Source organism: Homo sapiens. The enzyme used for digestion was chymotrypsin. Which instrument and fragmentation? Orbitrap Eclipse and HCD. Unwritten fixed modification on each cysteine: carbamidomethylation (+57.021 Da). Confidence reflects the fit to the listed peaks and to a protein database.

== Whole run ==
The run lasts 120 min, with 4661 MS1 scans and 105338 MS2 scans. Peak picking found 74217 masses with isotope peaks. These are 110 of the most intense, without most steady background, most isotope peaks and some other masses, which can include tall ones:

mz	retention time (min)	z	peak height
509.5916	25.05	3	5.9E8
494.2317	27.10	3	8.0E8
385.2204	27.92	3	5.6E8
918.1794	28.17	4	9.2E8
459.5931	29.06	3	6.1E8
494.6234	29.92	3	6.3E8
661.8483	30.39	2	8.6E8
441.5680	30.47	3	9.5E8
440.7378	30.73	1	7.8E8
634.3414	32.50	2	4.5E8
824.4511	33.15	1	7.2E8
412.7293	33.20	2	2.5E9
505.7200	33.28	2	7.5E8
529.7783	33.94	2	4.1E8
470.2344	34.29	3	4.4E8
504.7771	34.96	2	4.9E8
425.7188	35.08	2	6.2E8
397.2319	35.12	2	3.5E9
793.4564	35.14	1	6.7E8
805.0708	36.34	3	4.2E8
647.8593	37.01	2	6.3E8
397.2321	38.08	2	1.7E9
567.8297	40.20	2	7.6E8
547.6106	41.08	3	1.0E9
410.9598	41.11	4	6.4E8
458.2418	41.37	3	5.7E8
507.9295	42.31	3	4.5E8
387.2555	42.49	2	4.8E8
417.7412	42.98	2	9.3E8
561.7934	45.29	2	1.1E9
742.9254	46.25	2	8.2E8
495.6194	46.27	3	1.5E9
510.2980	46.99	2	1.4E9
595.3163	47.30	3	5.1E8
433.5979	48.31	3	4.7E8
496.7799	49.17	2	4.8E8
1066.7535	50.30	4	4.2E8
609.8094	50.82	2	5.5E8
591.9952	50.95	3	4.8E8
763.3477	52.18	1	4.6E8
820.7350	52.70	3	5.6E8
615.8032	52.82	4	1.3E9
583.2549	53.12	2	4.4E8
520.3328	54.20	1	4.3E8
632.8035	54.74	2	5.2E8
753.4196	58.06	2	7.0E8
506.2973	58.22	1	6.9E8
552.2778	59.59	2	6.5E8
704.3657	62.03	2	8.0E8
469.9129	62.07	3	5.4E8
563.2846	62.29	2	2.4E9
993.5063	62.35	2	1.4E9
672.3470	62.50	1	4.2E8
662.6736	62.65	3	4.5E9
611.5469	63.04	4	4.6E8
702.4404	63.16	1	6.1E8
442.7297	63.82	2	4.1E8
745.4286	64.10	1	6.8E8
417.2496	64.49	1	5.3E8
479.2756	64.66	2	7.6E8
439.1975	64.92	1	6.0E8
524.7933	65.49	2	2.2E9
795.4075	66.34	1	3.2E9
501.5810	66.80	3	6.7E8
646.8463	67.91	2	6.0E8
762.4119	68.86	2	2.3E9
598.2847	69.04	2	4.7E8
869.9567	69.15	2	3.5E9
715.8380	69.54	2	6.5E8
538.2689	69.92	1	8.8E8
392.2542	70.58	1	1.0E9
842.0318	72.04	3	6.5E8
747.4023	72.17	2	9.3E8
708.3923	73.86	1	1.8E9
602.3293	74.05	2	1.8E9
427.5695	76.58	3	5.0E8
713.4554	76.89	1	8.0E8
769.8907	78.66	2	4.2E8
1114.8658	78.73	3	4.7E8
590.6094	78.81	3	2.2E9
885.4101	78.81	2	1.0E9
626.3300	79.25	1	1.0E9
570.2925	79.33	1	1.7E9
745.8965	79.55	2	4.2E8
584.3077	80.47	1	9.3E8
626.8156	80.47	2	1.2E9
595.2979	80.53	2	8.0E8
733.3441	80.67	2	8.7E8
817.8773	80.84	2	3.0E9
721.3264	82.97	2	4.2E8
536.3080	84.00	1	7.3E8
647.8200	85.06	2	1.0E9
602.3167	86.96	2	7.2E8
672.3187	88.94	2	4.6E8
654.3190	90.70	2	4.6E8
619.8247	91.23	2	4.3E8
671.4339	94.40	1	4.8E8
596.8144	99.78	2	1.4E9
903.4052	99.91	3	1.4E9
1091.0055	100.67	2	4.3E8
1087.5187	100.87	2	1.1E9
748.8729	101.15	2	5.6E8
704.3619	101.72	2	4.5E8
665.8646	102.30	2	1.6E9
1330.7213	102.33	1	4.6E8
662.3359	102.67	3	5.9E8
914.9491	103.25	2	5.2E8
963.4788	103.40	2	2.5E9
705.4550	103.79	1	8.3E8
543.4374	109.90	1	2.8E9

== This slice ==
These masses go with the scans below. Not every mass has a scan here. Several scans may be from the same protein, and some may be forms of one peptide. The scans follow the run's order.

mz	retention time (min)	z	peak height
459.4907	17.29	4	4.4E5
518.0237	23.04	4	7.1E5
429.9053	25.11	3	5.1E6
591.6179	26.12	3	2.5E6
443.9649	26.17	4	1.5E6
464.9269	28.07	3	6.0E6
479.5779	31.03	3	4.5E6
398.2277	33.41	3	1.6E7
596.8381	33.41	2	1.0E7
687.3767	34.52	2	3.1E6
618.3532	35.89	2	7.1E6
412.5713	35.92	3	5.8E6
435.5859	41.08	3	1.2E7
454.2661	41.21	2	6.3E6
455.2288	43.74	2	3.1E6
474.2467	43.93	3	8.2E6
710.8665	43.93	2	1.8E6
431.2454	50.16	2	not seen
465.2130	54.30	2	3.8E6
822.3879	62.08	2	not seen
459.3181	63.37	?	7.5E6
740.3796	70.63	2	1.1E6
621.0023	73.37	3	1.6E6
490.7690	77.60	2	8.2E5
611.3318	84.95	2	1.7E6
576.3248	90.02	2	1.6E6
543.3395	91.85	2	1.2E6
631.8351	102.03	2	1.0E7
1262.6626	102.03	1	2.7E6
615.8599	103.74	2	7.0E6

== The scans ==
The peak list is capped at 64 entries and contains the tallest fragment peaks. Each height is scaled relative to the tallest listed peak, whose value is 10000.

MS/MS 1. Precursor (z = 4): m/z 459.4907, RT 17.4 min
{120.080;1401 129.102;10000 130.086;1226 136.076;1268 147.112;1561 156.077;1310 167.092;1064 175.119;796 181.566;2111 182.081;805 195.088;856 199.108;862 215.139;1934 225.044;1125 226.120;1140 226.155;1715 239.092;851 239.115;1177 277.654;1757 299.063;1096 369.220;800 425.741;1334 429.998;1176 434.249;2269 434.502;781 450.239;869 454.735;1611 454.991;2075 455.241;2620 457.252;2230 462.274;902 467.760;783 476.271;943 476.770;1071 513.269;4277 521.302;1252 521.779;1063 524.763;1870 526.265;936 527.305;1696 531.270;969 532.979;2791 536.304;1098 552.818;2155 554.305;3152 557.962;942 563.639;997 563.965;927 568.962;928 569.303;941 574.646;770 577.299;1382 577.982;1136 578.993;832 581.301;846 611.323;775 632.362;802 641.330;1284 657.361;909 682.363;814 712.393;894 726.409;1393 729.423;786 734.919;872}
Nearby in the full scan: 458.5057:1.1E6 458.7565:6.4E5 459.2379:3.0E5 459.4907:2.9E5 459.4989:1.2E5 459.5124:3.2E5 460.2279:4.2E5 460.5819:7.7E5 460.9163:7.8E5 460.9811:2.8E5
Top candidate: FRRGPAPQDQAGPGGAPR
Confidence: very likely
Interpreted peaks:
- 120.08: imm. F
- 175.12: y1
- 226.12: int. GPA
- 277.65: y6(2+)
- 454.99: p-18(4+)
- 455.24: p-17(4+)
- 457.25: y5
- 513.27: b9(2+)
- 554.31: y6
- 577.30: b10(2+)
- 611.32: y7
- 641.33: b12(2+)
- 682.36: y8

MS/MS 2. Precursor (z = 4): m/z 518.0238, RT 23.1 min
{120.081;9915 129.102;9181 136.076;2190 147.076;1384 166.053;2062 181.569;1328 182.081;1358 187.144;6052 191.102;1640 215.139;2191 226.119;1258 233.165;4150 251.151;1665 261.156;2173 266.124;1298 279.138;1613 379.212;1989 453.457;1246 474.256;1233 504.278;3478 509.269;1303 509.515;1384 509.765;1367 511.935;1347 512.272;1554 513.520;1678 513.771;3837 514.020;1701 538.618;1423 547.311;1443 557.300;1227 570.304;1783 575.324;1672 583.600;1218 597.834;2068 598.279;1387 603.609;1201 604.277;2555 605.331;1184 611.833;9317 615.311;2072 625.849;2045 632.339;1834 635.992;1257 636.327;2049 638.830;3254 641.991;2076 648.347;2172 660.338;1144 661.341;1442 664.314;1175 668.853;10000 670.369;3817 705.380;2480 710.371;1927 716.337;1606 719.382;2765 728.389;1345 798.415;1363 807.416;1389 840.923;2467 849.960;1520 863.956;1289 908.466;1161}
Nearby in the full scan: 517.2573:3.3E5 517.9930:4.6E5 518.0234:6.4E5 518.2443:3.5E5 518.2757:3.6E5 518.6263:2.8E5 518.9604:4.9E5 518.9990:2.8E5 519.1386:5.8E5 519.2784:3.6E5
Top candidate: SSIRPPRLEGENTQDKNK
Confidence: very likely
Interpreted peaks:
- 129.10: y1-18
- 147.08: a2
- 261.16: y2
- 504.28: y4
- 513.52: p-18(4+)
- 513.77: p-17(4+)
- 514.02: p-17(4+) isotope
- 547.31: b10(2+)
- 611.83: b11(2+)
- 615.31: y5-17
- 632.34: y5
- 660.34: b12-17(2+)
- 668.85: b12(2+)
- 710.37: b13-18(2+)
- 719.38: b13(2+)
- 840.92: b15(2+)

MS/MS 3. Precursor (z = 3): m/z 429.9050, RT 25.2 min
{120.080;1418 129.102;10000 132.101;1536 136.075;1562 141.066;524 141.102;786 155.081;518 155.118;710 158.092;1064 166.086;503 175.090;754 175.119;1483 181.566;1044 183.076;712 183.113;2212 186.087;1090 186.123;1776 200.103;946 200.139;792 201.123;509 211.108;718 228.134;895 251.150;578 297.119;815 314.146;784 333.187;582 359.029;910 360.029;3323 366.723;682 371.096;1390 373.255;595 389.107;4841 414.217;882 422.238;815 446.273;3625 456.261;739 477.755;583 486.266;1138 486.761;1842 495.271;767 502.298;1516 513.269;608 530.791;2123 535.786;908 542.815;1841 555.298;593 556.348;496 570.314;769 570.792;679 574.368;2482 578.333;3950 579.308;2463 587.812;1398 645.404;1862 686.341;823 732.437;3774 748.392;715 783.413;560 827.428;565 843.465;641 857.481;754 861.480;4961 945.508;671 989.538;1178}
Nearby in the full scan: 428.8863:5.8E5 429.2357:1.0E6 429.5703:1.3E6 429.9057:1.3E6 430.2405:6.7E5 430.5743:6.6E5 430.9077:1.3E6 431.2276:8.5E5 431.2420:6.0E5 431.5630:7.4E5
Top candidate: LNAQESAKSARL
Confidence: near certain
Interpreted peaks:
- 132.10: y1
- 200.14: a2
- 211.11: b2-17
- 228.13: b2
- 314.15: int. NAQ
- 366.72: y7(2+)
- 422.24: y8-18(2+)
- 446.27: y4
- 486.27: y9-18(2+)
- 486.76: y9-17(2+)
- 495.27: y9(2+)
- 530.79: y10(2+)
- 574.37: y5
- 587.81: y11(2+)
- 645.40: y6
- 732.44: y7
- 843.47: y8-18
- 861.48: y8
- 989.54: y9

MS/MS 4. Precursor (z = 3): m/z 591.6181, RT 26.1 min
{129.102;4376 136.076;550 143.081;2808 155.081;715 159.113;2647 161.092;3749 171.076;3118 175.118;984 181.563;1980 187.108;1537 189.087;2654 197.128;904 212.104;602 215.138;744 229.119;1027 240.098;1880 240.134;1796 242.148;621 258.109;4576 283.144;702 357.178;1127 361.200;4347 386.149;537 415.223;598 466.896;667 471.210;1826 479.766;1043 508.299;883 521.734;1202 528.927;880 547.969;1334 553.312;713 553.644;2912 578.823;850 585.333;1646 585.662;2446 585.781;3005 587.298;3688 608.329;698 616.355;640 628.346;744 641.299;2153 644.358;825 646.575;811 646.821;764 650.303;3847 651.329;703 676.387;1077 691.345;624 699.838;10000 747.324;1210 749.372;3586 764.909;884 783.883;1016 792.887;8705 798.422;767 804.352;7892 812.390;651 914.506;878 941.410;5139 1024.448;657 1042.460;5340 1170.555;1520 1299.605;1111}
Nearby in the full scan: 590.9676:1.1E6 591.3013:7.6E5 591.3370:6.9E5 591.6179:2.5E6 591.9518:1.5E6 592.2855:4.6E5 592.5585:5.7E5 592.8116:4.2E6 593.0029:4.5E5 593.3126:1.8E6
Top candidate: STSVVEKTHGCPEWR
Confidence: near certain
Interpreted peaks:
- 159.11: int. SV-28
- 161.09: a2
- 171.08: b2-18
- 175.12: y1
- 187.11: int. SV
- 189.09: b2
- 229.12: int. VE
- 258.11: b3-18
- 357.18: b4-18
- 361.20: y2
- 415.22: int. SVVE
- 471.21: y7(2+)
- 521.73: y8(2+)
- 528.93: y13(3+)
- 585.78: y9(2+)
- 587.30: y4
- 641.30: y10-18(2+)
- 650.30: y10(2+)
- 699.84: y11(2+)
- 747.32: y5
- 749.37: y12(2+)
- 783.88: y13-18(2+)
- 792.89: y13(2+)
- 804.35: y6
- 941.41: y7
- 1024.45: y8-18
- 1042.46: y8
- 1170.56: y9
- 1299.61: y10

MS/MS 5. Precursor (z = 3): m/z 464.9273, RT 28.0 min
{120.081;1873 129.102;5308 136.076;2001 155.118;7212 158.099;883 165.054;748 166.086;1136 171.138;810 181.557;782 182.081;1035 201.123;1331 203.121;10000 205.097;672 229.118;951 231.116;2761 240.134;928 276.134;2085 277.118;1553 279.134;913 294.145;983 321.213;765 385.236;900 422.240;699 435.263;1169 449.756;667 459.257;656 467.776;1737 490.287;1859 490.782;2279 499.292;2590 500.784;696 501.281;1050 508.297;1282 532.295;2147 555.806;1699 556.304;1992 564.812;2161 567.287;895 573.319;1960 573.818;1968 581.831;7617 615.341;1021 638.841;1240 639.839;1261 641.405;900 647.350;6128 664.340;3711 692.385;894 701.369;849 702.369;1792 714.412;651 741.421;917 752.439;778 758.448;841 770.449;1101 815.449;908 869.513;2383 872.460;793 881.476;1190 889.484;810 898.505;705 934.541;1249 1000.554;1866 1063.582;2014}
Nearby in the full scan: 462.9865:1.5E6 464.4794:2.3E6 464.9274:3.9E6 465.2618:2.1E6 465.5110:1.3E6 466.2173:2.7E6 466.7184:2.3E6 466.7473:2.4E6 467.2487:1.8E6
Top candidate: VMVEVRKEKQF
Confidence: near certain
Interpreted peaks:
- 120.08: imm. F
- 166.09: y1
- 203.12: a2
- 231.12: b2
- 276.13: y2-18
- 277.12: y2-17
- 294.15: y2
- 422.24: y3
- 459.26: p-17(3+)
- 467.78: y7(2+)
- 532.30: y8(2+)
- 573.32: y9-17(2+)
- 573.82: y9-17(2+) isotope
- 581.83: y9(2+)
- 638.84: y10-17(2+)
- 647.35: y10(2+)
- 934.54: y7
- 1063.58: y8

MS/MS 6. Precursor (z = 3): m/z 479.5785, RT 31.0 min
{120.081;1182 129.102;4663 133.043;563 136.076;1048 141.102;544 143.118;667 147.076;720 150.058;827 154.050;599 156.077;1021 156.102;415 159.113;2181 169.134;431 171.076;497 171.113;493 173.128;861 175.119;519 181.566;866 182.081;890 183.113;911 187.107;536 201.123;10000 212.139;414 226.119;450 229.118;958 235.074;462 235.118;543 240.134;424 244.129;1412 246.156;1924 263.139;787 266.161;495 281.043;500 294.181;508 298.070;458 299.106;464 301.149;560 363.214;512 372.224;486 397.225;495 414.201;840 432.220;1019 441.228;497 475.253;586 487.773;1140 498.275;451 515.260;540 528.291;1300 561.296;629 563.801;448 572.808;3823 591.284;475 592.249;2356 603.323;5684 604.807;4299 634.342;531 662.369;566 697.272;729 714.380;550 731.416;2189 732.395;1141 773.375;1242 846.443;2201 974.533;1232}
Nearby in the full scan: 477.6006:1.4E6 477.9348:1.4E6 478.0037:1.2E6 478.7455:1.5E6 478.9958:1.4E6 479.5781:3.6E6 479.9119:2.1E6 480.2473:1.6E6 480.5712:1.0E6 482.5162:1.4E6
Top candidate: DLSM[Oxidation]KDKPRSPF
Confidence: near certain
Interpreted peaks:
- 120.08: imm. F
- 201.12: a2
- 229.12: b2
- 235.07: int. SM[Oxidation]
- 244.13: int. KD
- 263.14: y2
- 372.22: int. KDK
- 487.77: y8(2+)
- 561.30: y9(2+)
- 572.81: y10-64(2+)
- 591.28: b5
- 603.32: y5
- 604.81: y10(2+)
- 731.42: y6
- 846.44: y7
- 974.53: y8

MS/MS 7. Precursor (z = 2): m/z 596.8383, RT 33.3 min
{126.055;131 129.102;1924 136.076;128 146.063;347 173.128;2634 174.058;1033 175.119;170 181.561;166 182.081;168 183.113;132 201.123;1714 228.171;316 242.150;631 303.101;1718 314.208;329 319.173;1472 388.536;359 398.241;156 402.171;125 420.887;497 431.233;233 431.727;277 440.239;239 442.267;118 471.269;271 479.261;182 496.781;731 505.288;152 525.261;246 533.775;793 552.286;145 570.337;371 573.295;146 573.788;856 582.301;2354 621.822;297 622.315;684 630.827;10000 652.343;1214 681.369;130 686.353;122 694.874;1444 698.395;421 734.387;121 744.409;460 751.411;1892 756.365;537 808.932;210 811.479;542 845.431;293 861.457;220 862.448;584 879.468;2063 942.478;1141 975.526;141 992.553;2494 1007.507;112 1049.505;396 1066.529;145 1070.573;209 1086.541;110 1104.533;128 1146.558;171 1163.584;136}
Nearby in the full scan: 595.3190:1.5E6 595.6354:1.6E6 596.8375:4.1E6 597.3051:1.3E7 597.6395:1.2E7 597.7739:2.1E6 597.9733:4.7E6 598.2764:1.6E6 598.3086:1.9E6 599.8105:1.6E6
Top candidate: TVIQVGREKY
Confidence: near certain
Interpreted peaks:
- 136.08: imm. Y
- 173.13: a2
- 182.08: y1
- 183.11: b2-18
- 201.12: b2
- 314.21: b3
- 398.24: int. IQVG
- 431.23: y7-18(2+)
- 431.73: y7-17(2+)
- 440.24: y7(2+)
- 442.27: b4
- 471.27: int. GREK
- 496.78: y8(2+)
- 652.34: y5
- 734.39: y6-17
- 751.41: y6
- 861.46: y7-18
- 862.45: y7-17
- 879.47: y7
- 975.53: y8-17
- 992.55: y8

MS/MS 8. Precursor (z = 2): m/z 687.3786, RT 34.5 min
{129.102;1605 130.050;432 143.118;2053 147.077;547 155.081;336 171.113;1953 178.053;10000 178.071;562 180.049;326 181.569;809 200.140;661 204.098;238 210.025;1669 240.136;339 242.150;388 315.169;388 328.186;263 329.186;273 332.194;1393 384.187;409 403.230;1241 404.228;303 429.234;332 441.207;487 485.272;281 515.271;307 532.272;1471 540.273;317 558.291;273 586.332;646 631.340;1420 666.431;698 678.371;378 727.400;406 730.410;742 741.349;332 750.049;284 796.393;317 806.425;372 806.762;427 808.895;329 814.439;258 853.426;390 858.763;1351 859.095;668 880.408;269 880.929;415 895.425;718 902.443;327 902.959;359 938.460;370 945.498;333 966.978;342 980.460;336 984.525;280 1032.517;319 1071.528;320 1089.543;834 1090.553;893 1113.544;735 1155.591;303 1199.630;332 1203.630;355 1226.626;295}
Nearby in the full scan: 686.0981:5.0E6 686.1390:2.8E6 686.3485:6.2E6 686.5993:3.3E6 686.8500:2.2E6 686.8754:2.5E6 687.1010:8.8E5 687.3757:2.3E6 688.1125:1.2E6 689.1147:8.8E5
Top candidate: KRSGGKELEGKGQ
Confidence: very likely
Interpreted peaks:
- 130.05: y1-17
- 147.08: y1
- 204.10: y2
- 315.17: y3-17
- 332.19: y3
- 631.34: y6
- 678.37: p-18(2+)
- 945.50: y9
- 1089.54: y11
- 1090.55: y11 isotope

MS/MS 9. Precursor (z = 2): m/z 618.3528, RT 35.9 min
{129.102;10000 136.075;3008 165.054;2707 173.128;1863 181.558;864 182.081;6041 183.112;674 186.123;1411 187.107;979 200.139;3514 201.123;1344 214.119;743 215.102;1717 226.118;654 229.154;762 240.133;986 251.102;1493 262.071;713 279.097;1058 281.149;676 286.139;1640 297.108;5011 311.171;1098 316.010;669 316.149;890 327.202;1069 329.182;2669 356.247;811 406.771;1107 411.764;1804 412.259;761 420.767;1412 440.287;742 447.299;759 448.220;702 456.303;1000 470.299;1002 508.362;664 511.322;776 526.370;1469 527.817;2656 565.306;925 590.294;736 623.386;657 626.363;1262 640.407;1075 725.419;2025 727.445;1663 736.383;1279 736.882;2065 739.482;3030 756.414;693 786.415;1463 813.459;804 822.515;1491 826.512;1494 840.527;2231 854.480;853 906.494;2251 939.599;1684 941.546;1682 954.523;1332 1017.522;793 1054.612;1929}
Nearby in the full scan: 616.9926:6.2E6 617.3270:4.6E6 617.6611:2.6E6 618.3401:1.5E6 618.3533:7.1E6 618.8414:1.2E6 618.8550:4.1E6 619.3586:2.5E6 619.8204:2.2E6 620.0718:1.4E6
Top candidate: IGKKVNVTVDY
Confidence: near certain
Interpreted peaks:
- 136.08: imm. Y
- 182.08: y1
- 279.10: y2-18
- 297.11: y2
- 316.15: int. TVD
- 411.76: b8-18(2+)
- 412.26: b8-17(2+)
- 420.77: b8(2+)
- 470.30: b9(2+)
- 508.36: b5-18
- 526.37: b5
- 527.82: b10(2+)
- 623.39: b6-17
- 640.41: b6
- 739.48: b7
- 822.52: b8-18
- 840.53: b8
- 939.60: b9
- 1054.61: b10

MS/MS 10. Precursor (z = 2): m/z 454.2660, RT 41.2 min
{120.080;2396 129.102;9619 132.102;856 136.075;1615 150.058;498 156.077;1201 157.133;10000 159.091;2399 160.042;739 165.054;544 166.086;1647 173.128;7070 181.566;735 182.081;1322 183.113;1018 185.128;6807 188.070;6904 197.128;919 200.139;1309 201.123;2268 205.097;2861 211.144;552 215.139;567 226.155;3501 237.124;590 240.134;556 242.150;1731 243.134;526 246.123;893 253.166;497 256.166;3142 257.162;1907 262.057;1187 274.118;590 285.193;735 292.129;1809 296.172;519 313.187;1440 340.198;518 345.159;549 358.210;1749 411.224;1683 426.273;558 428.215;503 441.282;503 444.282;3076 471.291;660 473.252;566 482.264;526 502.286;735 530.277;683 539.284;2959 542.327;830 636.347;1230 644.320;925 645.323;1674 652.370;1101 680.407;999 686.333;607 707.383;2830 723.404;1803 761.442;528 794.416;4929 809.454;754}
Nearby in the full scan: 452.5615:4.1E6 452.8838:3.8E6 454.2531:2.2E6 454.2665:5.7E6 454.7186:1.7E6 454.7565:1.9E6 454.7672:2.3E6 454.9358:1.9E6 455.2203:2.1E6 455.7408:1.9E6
Top candidate: ALAIGAKTY
Confidence: near certain
Interpreted peaks:
- 136.08: imm. Y
- 157.13: a2
- 182.08: y1
- 185.13: b2
- 242.15: int. AIG
- 256.17: b3
- 257.16: int. GAK
- 313.19: int. AIGA
- 358.21: int. GAKT
- 411.22: y3
- 426.27: b5
- 482.26: y4
- 539.28: y5
- 652.37: y6
- 723.40: y7

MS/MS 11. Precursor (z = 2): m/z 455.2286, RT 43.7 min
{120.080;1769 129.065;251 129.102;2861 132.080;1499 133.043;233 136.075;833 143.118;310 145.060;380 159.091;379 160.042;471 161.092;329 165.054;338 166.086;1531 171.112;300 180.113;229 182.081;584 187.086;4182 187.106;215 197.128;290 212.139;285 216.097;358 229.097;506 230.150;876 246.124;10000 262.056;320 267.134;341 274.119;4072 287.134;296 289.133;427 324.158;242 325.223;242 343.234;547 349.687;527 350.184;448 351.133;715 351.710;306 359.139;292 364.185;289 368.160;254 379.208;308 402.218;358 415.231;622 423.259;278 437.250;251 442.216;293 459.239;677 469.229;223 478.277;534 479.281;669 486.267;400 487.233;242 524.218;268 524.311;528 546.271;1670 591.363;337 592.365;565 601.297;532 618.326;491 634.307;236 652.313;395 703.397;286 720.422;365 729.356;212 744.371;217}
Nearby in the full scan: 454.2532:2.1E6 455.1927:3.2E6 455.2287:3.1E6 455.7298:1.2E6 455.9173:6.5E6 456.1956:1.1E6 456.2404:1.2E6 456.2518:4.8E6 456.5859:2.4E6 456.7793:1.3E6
Top candidate: SGIKCPTF
Confidence: near certain
Interpreted peaks:
- 120.08: imm. F
- 133.04: imm. C(cam)
- 145.06: b2
- 166.09: y1
- 230.15: a3
- 267.13: y2
- 364.19: y3
- 524.22: y4
- 546.27: b5
- 634.31: y5-18
- 652.31: y5
- 744.37: b7

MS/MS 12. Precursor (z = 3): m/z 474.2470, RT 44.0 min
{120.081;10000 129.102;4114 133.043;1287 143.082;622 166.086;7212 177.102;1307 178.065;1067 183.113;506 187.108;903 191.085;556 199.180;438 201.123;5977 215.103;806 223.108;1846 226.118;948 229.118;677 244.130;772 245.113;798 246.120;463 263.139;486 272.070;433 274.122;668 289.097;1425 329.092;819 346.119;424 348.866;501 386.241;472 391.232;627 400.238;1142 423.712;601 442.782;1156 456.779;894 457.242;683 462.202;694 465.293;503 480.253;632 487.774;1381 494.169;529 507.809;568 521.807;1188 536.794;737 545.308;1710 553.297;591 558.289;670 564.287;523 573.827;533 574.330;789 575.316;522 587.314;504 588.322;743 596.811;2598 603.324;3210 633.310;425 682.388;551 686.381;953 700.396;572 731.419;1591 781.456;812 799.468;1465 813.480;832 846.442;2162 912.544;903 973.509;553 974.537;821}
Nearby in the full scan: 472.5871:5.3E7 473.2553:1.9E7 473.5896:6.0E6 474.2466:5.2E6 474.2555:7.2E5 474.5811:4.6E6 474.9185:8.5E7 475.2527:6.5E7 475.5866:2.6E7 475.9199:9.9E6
Relative to scan 6, the neutral mass is about 15.99 Da lighter. The peaks in common include that scan's b2, y2, y5, y6, y7, y8 and y8(2+). Moved by the same mass, divided by the ion's charge: scan 6's y9(2+) to 553.30, y10(2+) to 596.81.
Top candidate: DLSMKDKPRSPF
Confidence: near certain
Interpreted peaks:
- 120.08: imm. F
- 166.09: y1
- 201.12: a2
- 229.12: b2
- 244.13: int. KD
- 263.14: y2
- 462.20: int. SMKD
- 487.77: y8(2+)
- 553.30: y9(2+)
- 596.81: y10(2+)
- 603.32: y5
- 731.42: y6
- 846.44: y7
- 974.54: y8
Probable second peptide in the scan: VDKNTKIICQGF (3+), giving b2 215.10, y2 223.11, b4 457.24, b5 558.29, b6 686.38, b7 799.47

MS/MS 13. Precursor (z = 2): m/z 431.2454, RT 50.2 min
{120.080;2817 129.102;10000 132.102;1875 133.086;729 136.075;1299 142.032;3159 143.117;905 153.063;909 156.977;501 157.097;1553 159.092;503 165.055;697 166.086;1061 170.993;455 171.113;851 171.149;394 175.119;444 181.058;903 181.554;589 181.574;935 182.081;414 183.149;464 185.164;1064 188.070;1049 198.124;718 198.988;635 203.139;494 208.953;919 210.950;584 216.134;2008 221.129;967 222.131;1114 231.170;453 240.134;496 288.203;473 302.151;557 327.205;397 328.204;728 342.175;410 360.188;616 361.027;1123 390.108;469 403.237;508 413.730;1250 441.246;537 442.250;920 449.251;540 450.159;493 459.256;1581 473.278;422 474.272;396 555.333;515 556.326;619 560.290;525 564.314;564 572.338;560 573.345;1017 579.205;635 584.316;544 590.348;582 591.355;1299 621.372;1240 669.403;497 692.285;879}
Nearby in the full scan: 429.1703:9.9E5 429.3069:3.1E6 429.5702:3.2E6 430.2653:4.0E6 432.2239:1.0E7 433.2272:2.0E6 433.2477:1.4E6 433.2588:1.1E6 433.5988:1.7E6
Top candidate: not identified

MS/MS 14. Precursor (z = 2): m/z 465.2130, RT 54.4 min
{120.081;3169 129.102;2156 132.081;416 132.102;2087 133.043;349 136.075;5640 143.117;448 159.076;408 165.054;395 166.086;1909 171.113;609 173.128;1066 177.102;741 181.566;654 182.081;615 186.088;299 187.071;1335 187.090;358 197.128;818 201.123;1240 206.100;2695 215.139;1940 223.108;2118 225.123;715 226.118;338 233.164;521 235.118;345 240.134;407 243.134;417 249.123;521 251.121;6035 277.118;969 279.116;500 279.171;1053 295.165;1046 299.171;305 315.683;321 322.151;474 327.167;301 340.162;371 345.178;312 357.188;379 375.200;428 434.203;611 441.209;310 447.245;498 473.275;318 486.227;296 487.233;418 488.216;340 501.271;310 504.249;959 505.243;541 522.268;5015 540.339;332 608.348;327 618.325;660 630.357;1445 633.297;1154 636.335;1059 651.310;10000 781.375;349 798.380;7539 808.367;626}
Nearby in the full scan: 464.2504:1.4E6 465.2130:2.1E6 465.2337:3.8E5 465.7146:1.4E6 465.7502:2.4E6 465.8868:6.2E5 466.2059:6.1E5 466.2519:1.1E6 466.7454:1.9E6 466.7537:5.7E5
Top candidate: MFEAREF
Confidence: very likely
Interpreted peaks:
- 120.08: imm. F
- 166.09: y1
- 251.12: a2
- 277.12: y2-18
- 279.12: b2
- 357.19: int. EAR
- 434.20: y3-17
- 505.24: y4-17
- 522.27: y4
- 633.30: y5-18
- 651.31: y5
- 798.38: y6

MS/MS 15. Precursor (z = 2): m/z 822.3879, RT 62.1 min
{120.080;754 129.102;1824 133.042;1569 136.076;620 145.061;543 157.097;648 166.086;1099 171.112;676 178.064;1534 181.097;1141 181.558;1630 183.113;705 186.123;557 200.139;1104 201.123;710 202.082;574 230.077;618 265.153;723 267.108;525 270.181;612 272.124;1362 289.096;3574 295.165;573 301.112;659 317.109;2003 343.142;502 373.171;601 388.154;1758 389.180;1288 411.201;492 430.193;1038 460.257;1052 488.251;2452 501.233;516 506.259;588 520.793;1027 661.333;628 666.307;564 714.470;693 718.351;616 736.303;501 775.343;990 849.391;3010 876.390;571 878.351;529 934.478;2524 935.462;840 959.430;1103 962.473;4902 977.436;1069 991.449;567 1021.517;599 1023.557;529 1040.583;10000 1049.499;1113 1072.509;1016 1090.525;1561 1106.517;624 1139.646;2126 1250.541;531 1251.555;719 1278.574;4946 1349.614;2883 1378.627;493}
Top candidate: VGDTGCGKTTICQVF as its M+1 isotope
Confidence: very likely
Interpreted peaks:
- 120.08: imm. F
- 129.10: a2
- 133.04: imm. C(cam)
- 157.10: b2
- 166.09: y1
- 265.15: y2
- 272.12: b3
- 373.17: b4
- 430.19: b5
- 775.34: b8
- 876.39: b9
- 959.43: b10-18
- 977.44: b10
- 1072.51: b11-18
- 1090.53: b11
- 1250.54: b12
- 1251.56: b12 isotope
- 1378.63: b13

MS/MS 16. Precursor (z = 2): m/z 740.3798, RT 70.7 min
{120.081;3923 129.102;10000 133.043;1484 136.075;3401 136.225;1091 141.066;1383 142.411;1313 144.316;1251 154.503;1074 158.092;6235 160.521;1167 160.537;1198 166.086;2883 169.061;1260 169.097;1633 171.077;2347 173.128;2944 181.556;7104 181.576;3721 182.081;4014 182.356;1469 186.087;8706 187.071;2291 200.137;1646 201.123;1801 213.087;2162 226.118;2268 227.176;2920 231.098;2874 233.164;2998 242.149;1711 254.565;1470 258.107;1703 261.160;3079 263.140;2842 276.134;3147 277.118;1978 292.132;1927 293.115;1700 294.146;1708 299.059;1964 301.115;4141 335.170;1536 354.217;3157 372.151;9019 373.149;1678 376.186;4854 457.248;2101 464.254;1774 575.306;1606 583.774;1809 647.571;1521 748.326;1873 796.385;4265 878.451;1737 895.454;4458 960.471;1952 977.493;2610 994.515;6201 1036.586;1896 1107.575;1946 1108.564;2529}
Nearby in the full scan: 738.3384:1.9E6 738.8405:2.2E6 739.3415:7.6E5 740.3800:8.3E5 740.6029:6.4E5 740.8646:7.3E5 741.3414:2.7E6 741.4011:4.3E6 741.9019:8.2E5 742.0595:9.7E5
Top candidate: NADAIVVKLNSGDY as its M+1 isotope
Confidence: near certain
Interpreted peaks:
- 136.08: imm. Y
- 158.09: a2
- 169.06: b2-17
- 182.08: y1
- 186.09: b2
- 258.11: int. ADA
- 301.12: b3
- 372.15: b4
- 796.39: y7
- 895.45: y8
- 977.49: y9-17
- 994.52: y9

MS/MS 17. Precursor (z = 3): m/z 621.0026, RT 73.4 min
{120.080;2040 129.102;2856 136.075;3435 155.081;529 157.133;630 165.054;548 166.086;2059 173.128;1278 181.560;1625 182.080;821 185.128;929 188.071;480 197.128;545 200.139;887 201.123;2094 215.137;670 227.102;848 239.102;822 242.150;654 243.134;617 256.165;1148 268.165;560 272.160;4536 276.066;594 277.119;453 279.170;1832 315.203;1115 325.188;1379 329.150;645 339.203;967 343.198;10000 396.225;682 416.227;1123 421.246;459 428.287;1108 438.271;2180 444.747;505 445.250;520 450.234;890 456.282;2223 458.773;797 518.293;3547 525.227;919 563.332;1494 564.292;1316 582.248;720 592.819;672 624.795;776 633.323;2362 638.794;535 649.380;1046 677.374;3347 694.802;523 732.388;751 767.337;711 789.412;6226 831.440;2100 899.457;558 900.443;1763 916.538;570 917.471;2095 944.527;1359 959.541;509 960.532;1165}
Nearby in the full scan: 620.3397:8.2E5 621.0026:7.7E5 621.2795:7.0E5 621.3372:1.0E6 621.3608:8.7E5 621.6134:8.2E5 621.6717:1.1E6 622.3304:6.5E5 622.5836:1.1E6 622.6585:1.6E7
Top candidate: LQQHGIPGLQGVDTREL
Confidence: near certain
Interpreted peaks:
- 242.15: b2
- 243.13: y2-18
- 268.17: int. GIP
- 325.19: int. GIPG
- 396.23: int. PGLQ
- 416.23: b8(2+)
- 450.23: y8-18(2+)
- 518.29: y4
- 564.29: b5
- 592.82: y11(2+)
- 633.32: y5
- 649.38: a6
- 677.37: b6
- 732.39: y6
- 789.41: y7
- 831.44: b8
- 899.46: y8-18
- 900.44: y8-17
- 916.54: a9
- 917.47: y8
- 944.53: b9

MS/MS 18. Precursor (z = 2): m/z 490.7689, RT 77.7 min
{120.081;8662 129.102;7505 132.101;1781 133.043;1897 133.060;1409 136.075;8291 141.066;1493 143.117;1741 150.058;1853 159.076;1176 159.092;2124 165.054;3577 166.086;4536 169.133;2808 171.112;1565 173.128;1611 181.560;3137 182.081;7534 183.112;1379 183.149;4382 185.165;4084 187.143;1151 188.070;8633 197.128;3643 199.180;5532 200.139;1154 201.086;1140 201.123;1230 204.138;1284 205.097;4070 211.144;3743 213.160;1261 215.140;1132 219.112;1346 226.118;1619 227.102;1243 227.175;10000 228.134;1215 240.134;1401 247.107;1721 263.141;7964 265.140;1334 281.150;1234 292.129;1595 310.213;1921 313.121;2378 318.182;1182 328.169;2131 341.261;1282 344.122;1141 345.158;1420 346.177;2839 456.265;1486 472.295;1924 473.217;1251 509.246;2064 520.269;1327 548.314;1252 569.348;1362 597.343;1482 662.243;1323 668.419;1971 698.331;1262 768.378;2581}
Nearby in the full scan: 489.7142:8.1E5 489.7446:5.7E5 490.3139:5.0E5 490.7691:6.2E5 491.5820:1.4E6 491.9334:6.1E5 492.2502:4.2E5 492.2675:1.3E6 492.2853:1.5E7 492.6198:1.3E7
Top candidate: VIKMPVMY
Confidence: near certain
Interpreted peaks:
- 136.08: imm. Y
- 182.08: y1
- 185.17: a2
- 213.16: b2
- 313.12: y2
- 328.17: int. MPV
- 456.27: int. KMPV
- 472.30: b4
- 509.25: y4
- 569.35: b5
- 668.42: b6
- 768.38: y6

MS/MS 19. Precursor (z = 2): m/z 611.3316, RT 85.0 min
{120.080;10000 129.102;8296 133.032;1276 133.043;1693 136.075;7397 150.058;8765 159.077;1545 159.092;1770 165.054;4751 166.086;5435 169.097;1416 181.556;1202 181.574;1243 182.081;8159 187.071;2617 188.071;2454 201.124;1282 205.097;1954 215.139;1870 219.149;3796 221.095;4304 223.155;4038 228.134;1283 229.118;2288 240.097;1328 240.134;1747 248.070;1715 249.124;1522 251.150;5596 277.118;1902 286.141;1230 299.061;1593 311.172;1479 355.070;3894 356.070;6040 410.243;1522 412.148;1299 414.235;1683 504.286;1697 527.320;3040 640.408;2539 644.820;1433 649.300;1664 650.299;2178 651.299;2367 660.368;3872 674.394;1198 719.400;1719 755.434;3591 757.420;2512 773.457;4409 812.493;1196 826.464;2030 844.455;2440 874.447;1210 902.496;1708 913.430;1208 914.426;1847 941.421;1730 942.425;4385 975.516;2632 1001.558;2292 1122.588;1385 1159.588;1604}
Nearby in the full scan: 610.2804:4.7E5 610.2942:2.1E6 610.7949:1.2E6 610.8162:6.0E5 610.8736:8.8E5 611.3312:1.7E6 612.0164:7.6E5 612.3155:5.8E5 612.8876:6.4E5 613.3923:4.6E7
Top candidate: VFKEGVLIDAM
Confidence: near certain
Interpreted peaks:
- 120.08: imm. F
- 150.06: y1
- 219.15: a2
- 221.10: y2
- 286.14: int. EGV
- 414.24: int. KEGV
- 504.29: b4
- 660.37: b6
- 755.43: b7-18
- 773.46: b7
- 975.52: y9
- 1001.56: b9
- 1122.59: y10

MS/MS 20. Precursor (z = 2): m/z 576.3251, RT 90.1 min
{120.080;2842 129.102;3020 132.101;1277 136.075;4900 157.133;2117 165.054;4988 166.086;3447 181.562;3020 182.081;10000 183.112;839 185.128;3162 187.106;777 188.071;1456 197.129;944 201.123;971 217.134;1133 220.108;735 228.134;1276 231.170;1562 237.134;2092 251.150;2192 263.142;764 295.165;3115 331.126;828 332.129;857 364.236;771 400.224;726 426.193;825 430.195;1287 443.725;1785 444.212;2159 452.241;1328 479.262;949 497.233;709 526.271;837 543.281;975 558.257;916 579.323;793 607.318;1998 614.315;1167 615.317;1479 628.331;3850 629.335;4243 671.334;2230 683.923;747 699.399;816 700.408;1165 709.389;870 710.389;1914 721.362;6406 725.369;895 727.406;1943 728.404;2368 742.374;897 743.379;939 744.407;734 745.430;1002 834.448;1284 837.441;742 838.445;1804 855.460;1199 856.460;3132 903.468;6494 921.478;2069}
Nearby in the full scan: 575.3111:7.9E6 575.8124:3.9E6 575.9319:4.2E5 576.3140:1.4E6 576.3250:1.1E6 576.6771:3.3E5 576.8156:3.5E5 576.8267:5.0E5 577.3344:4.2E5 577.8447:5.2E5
Top candidate: LHIDGANLSVL
Confidence: near certain
Interpreted peaks:
- 132.10: y1
- 231.17: y2
- 251.15: b2
- 364.24: b3
- 452.24: b9-18(2+)
- 479.26: b4
- 579.32: a6
- 607.32: b6
- 721.36: b7
- 834.45: b8
- 903.47: b9-18
- 921.48: b9

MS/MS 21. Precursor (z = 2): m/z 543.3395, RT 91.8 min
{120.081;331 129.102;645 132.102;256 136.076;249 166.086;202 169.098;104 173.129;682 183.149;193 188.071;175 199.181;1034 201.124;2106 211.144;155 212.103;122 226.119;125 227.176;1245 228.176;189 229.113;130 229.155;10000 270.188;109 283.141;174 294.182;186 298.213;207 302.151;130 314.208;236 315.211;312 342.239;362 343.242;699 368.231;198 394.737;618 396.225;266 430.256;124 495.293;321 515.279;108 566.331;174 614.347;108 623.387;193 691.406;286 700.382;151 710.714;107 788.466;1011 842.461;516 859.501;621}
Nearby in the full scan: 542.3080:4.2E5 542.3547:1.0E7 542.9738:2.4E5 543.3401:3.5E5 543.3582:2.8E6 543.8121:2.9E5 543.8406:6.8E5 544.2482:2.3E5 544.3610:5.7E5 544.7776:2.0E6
Top candidate: LLAPGAGIVKF
Confidence: near certain
Interpreted peaks:
- 120.08: imm. F
- 166.09: y1
- 199.18: a2
- 226.12: int. APG
- 227.18: b2
- 283.14: int. PGAG
- 294.18: y2
- 298.21: b3
- 394.74: y8(2+)
- 396.23: int. PGAGI
- 430.26: y9(2+)
- 495.29: int. PGAGIV
- 788.47: y8
- 859.50: y9

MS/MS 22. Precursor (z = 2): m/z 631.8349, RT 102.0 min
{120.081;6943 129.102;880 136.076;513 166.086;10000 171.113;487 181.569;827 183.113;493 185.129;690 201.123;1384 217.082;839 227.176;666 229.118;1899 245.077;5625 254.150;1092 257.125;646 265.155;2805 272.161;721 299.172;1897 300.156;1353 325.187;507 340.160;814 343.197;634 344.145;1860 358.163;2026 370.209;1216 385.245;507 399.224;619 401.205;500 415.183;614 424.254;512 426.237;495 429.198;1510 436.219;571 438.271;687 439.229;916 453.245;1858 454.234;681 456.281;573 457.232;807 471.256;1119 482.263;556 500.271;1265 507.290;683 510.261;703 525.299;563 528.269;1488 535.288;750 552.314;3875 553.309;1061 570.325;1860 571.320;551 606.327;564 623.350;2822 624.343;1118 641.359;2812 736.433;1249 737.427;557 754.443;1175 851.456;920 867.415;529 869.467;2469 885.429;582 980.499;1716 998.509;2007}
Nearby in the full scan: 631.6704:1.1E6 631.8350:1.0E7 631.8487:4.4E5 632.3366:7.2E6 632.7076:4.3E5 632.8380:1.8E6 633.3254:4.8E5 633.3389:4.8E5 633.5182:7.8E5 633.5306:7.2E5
Top candidate: LGQATVALDEVF
Confidence: near certain
Interpreted peaks:
- 120.08: imm. F
- 166.09: y1
- 171.11: b2
- 183.11: int. TV-18
- 185.13: int. AL
- 201.12: int. TV
- 217.08: int. DE-28
- 229.12: int. LD
- 245.08: int. DE
- 254.15: int. ATV-18
- 257.13: int. GQA
- 265.16: y2
- 272.16: int. ATV
- 299.17: b3
- 300.16: int. ALD
- 343.20: int. ATVA
- 344.15: int. DEV
- 358.16: int. LDE
- 370.21: b4
- 385.25: int. TVAL
- 399.22: int. VALD
- 429.20: int. ALDE
- 453.25: b5-18
- 454.23: b5-17
- 457.23: int. LDEV
- 471.26: b5
- 552.31: b6-18
- 570.33: b6
- 623.35: b7-18
- 641.36: b7
- 736.43: b8-18
- 754.44: b8
- 851.46: b9-18
- 869.47: b9
- 980.50: b10-18
- 998.51: b10

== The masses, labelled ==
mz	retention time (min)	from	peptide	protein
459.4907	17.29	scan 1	FRRGPAPQDQAGPGGAPR	CLPTM1
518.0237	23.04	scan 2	SSIRPPRLEGENTQDKNK	SND1
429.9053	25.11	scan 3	LNAQESAKSARL	SND1
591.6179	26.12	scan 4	STSVVEKTHGCPEWR	RAB11FIP5
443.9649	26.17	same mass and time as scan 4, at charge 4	STSVVEKTHGCPEWR	RAB11FIP5
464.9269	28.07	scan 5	VMVEVRKEKQF	SND1
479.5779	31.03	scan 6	DLSM[Oxidation]KDKPRSPF	RAB11FIP5
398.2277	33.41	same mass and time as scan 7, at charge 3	TVIQVGREKY	RAB11FIP5
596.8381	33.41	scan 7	TVIQVGREKY	RAB11FIP5
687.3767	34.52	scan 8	KRSGGKELEGKGQ	MDN1
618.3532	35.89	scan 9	IGKKVNVTVDY	SND1
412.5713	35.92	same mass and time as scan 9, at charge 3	IGKKVNVTVDY	SND1
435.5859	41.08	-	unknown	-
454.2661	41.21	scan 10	ALAIGAKTY	CAD
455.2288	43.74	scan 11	SGIKCPTF	SND1
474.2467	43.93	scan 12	DLSMKDKPRSPF	RAB11FIP5
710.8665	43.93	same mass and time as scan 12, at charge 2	DLSMKDKPRSPF	RAB11FIP5
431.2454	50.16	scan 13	unknown	-
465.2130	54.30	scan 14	MFEAREF	SND1
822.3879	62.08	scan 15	VGDTGCGKTTICQVF as its M+1 isotope	MDN1
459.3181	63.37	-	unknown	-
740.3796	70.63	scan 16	NADAIVVKLNSGDY as its M+1 isotope	SND1
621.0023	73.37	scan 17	LQQHGIPGLQGVDTREL	CAD
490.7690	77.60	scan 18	VIKMPVMY	CLPTM1
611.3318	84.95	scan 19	VFKEGVLIDAM	MDN1
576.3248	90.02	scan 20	LHIDGANLSVL	SND1
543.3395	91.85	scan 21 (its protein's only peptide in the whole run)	LLAPGAGIVKF	TTC28 (rests on one peptide)
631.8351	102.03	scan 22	LGQATVALDEVF	RAB11FIP5
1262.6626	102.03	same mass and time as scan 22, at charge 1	LGQATVALDEVF	RAB11FIP5
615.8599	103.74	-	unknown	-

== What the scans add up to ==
- Scans 1 and 18: 2 peptides of Putative lipid scramblase CLPTM1 (CLPTM1, O96005). These scans cover residues 73-90 and 560-567 of its 669 residues.
- Scans 2, 3, 5, 9, 11, 14, 16 and 20: 8 peptides of Staphylococcal nuclease domain-containing protein 1 (SND1, Q7KZF4). These scans cover residues 224-231, 352-365, 371-388, 399-405, 411-421, 611-621, 861-871 and 879-890 of its 910 residues.
- Scans 4, 6, 7, 12 and 22: 4 peptides of Rab11 family-interacting protein 5 (RAB11FIP5, Q9BXF6). These scans cover residues 46-70, 124-135 and 179-190 of its 653 residues.
- Scans 8, 15 and 19: 3 peptides of Midasin (MDN1, Q9NU22). These scans cover residues 1132-1142, 1389-1403 and 3477-3489 of its 5596 residues.
- Scans 10 and 17: 2 peptides of Multifunctional protein CAD (CAD, P27708). These scans cover residues 108-124 and 259-267 of its 2225 residues.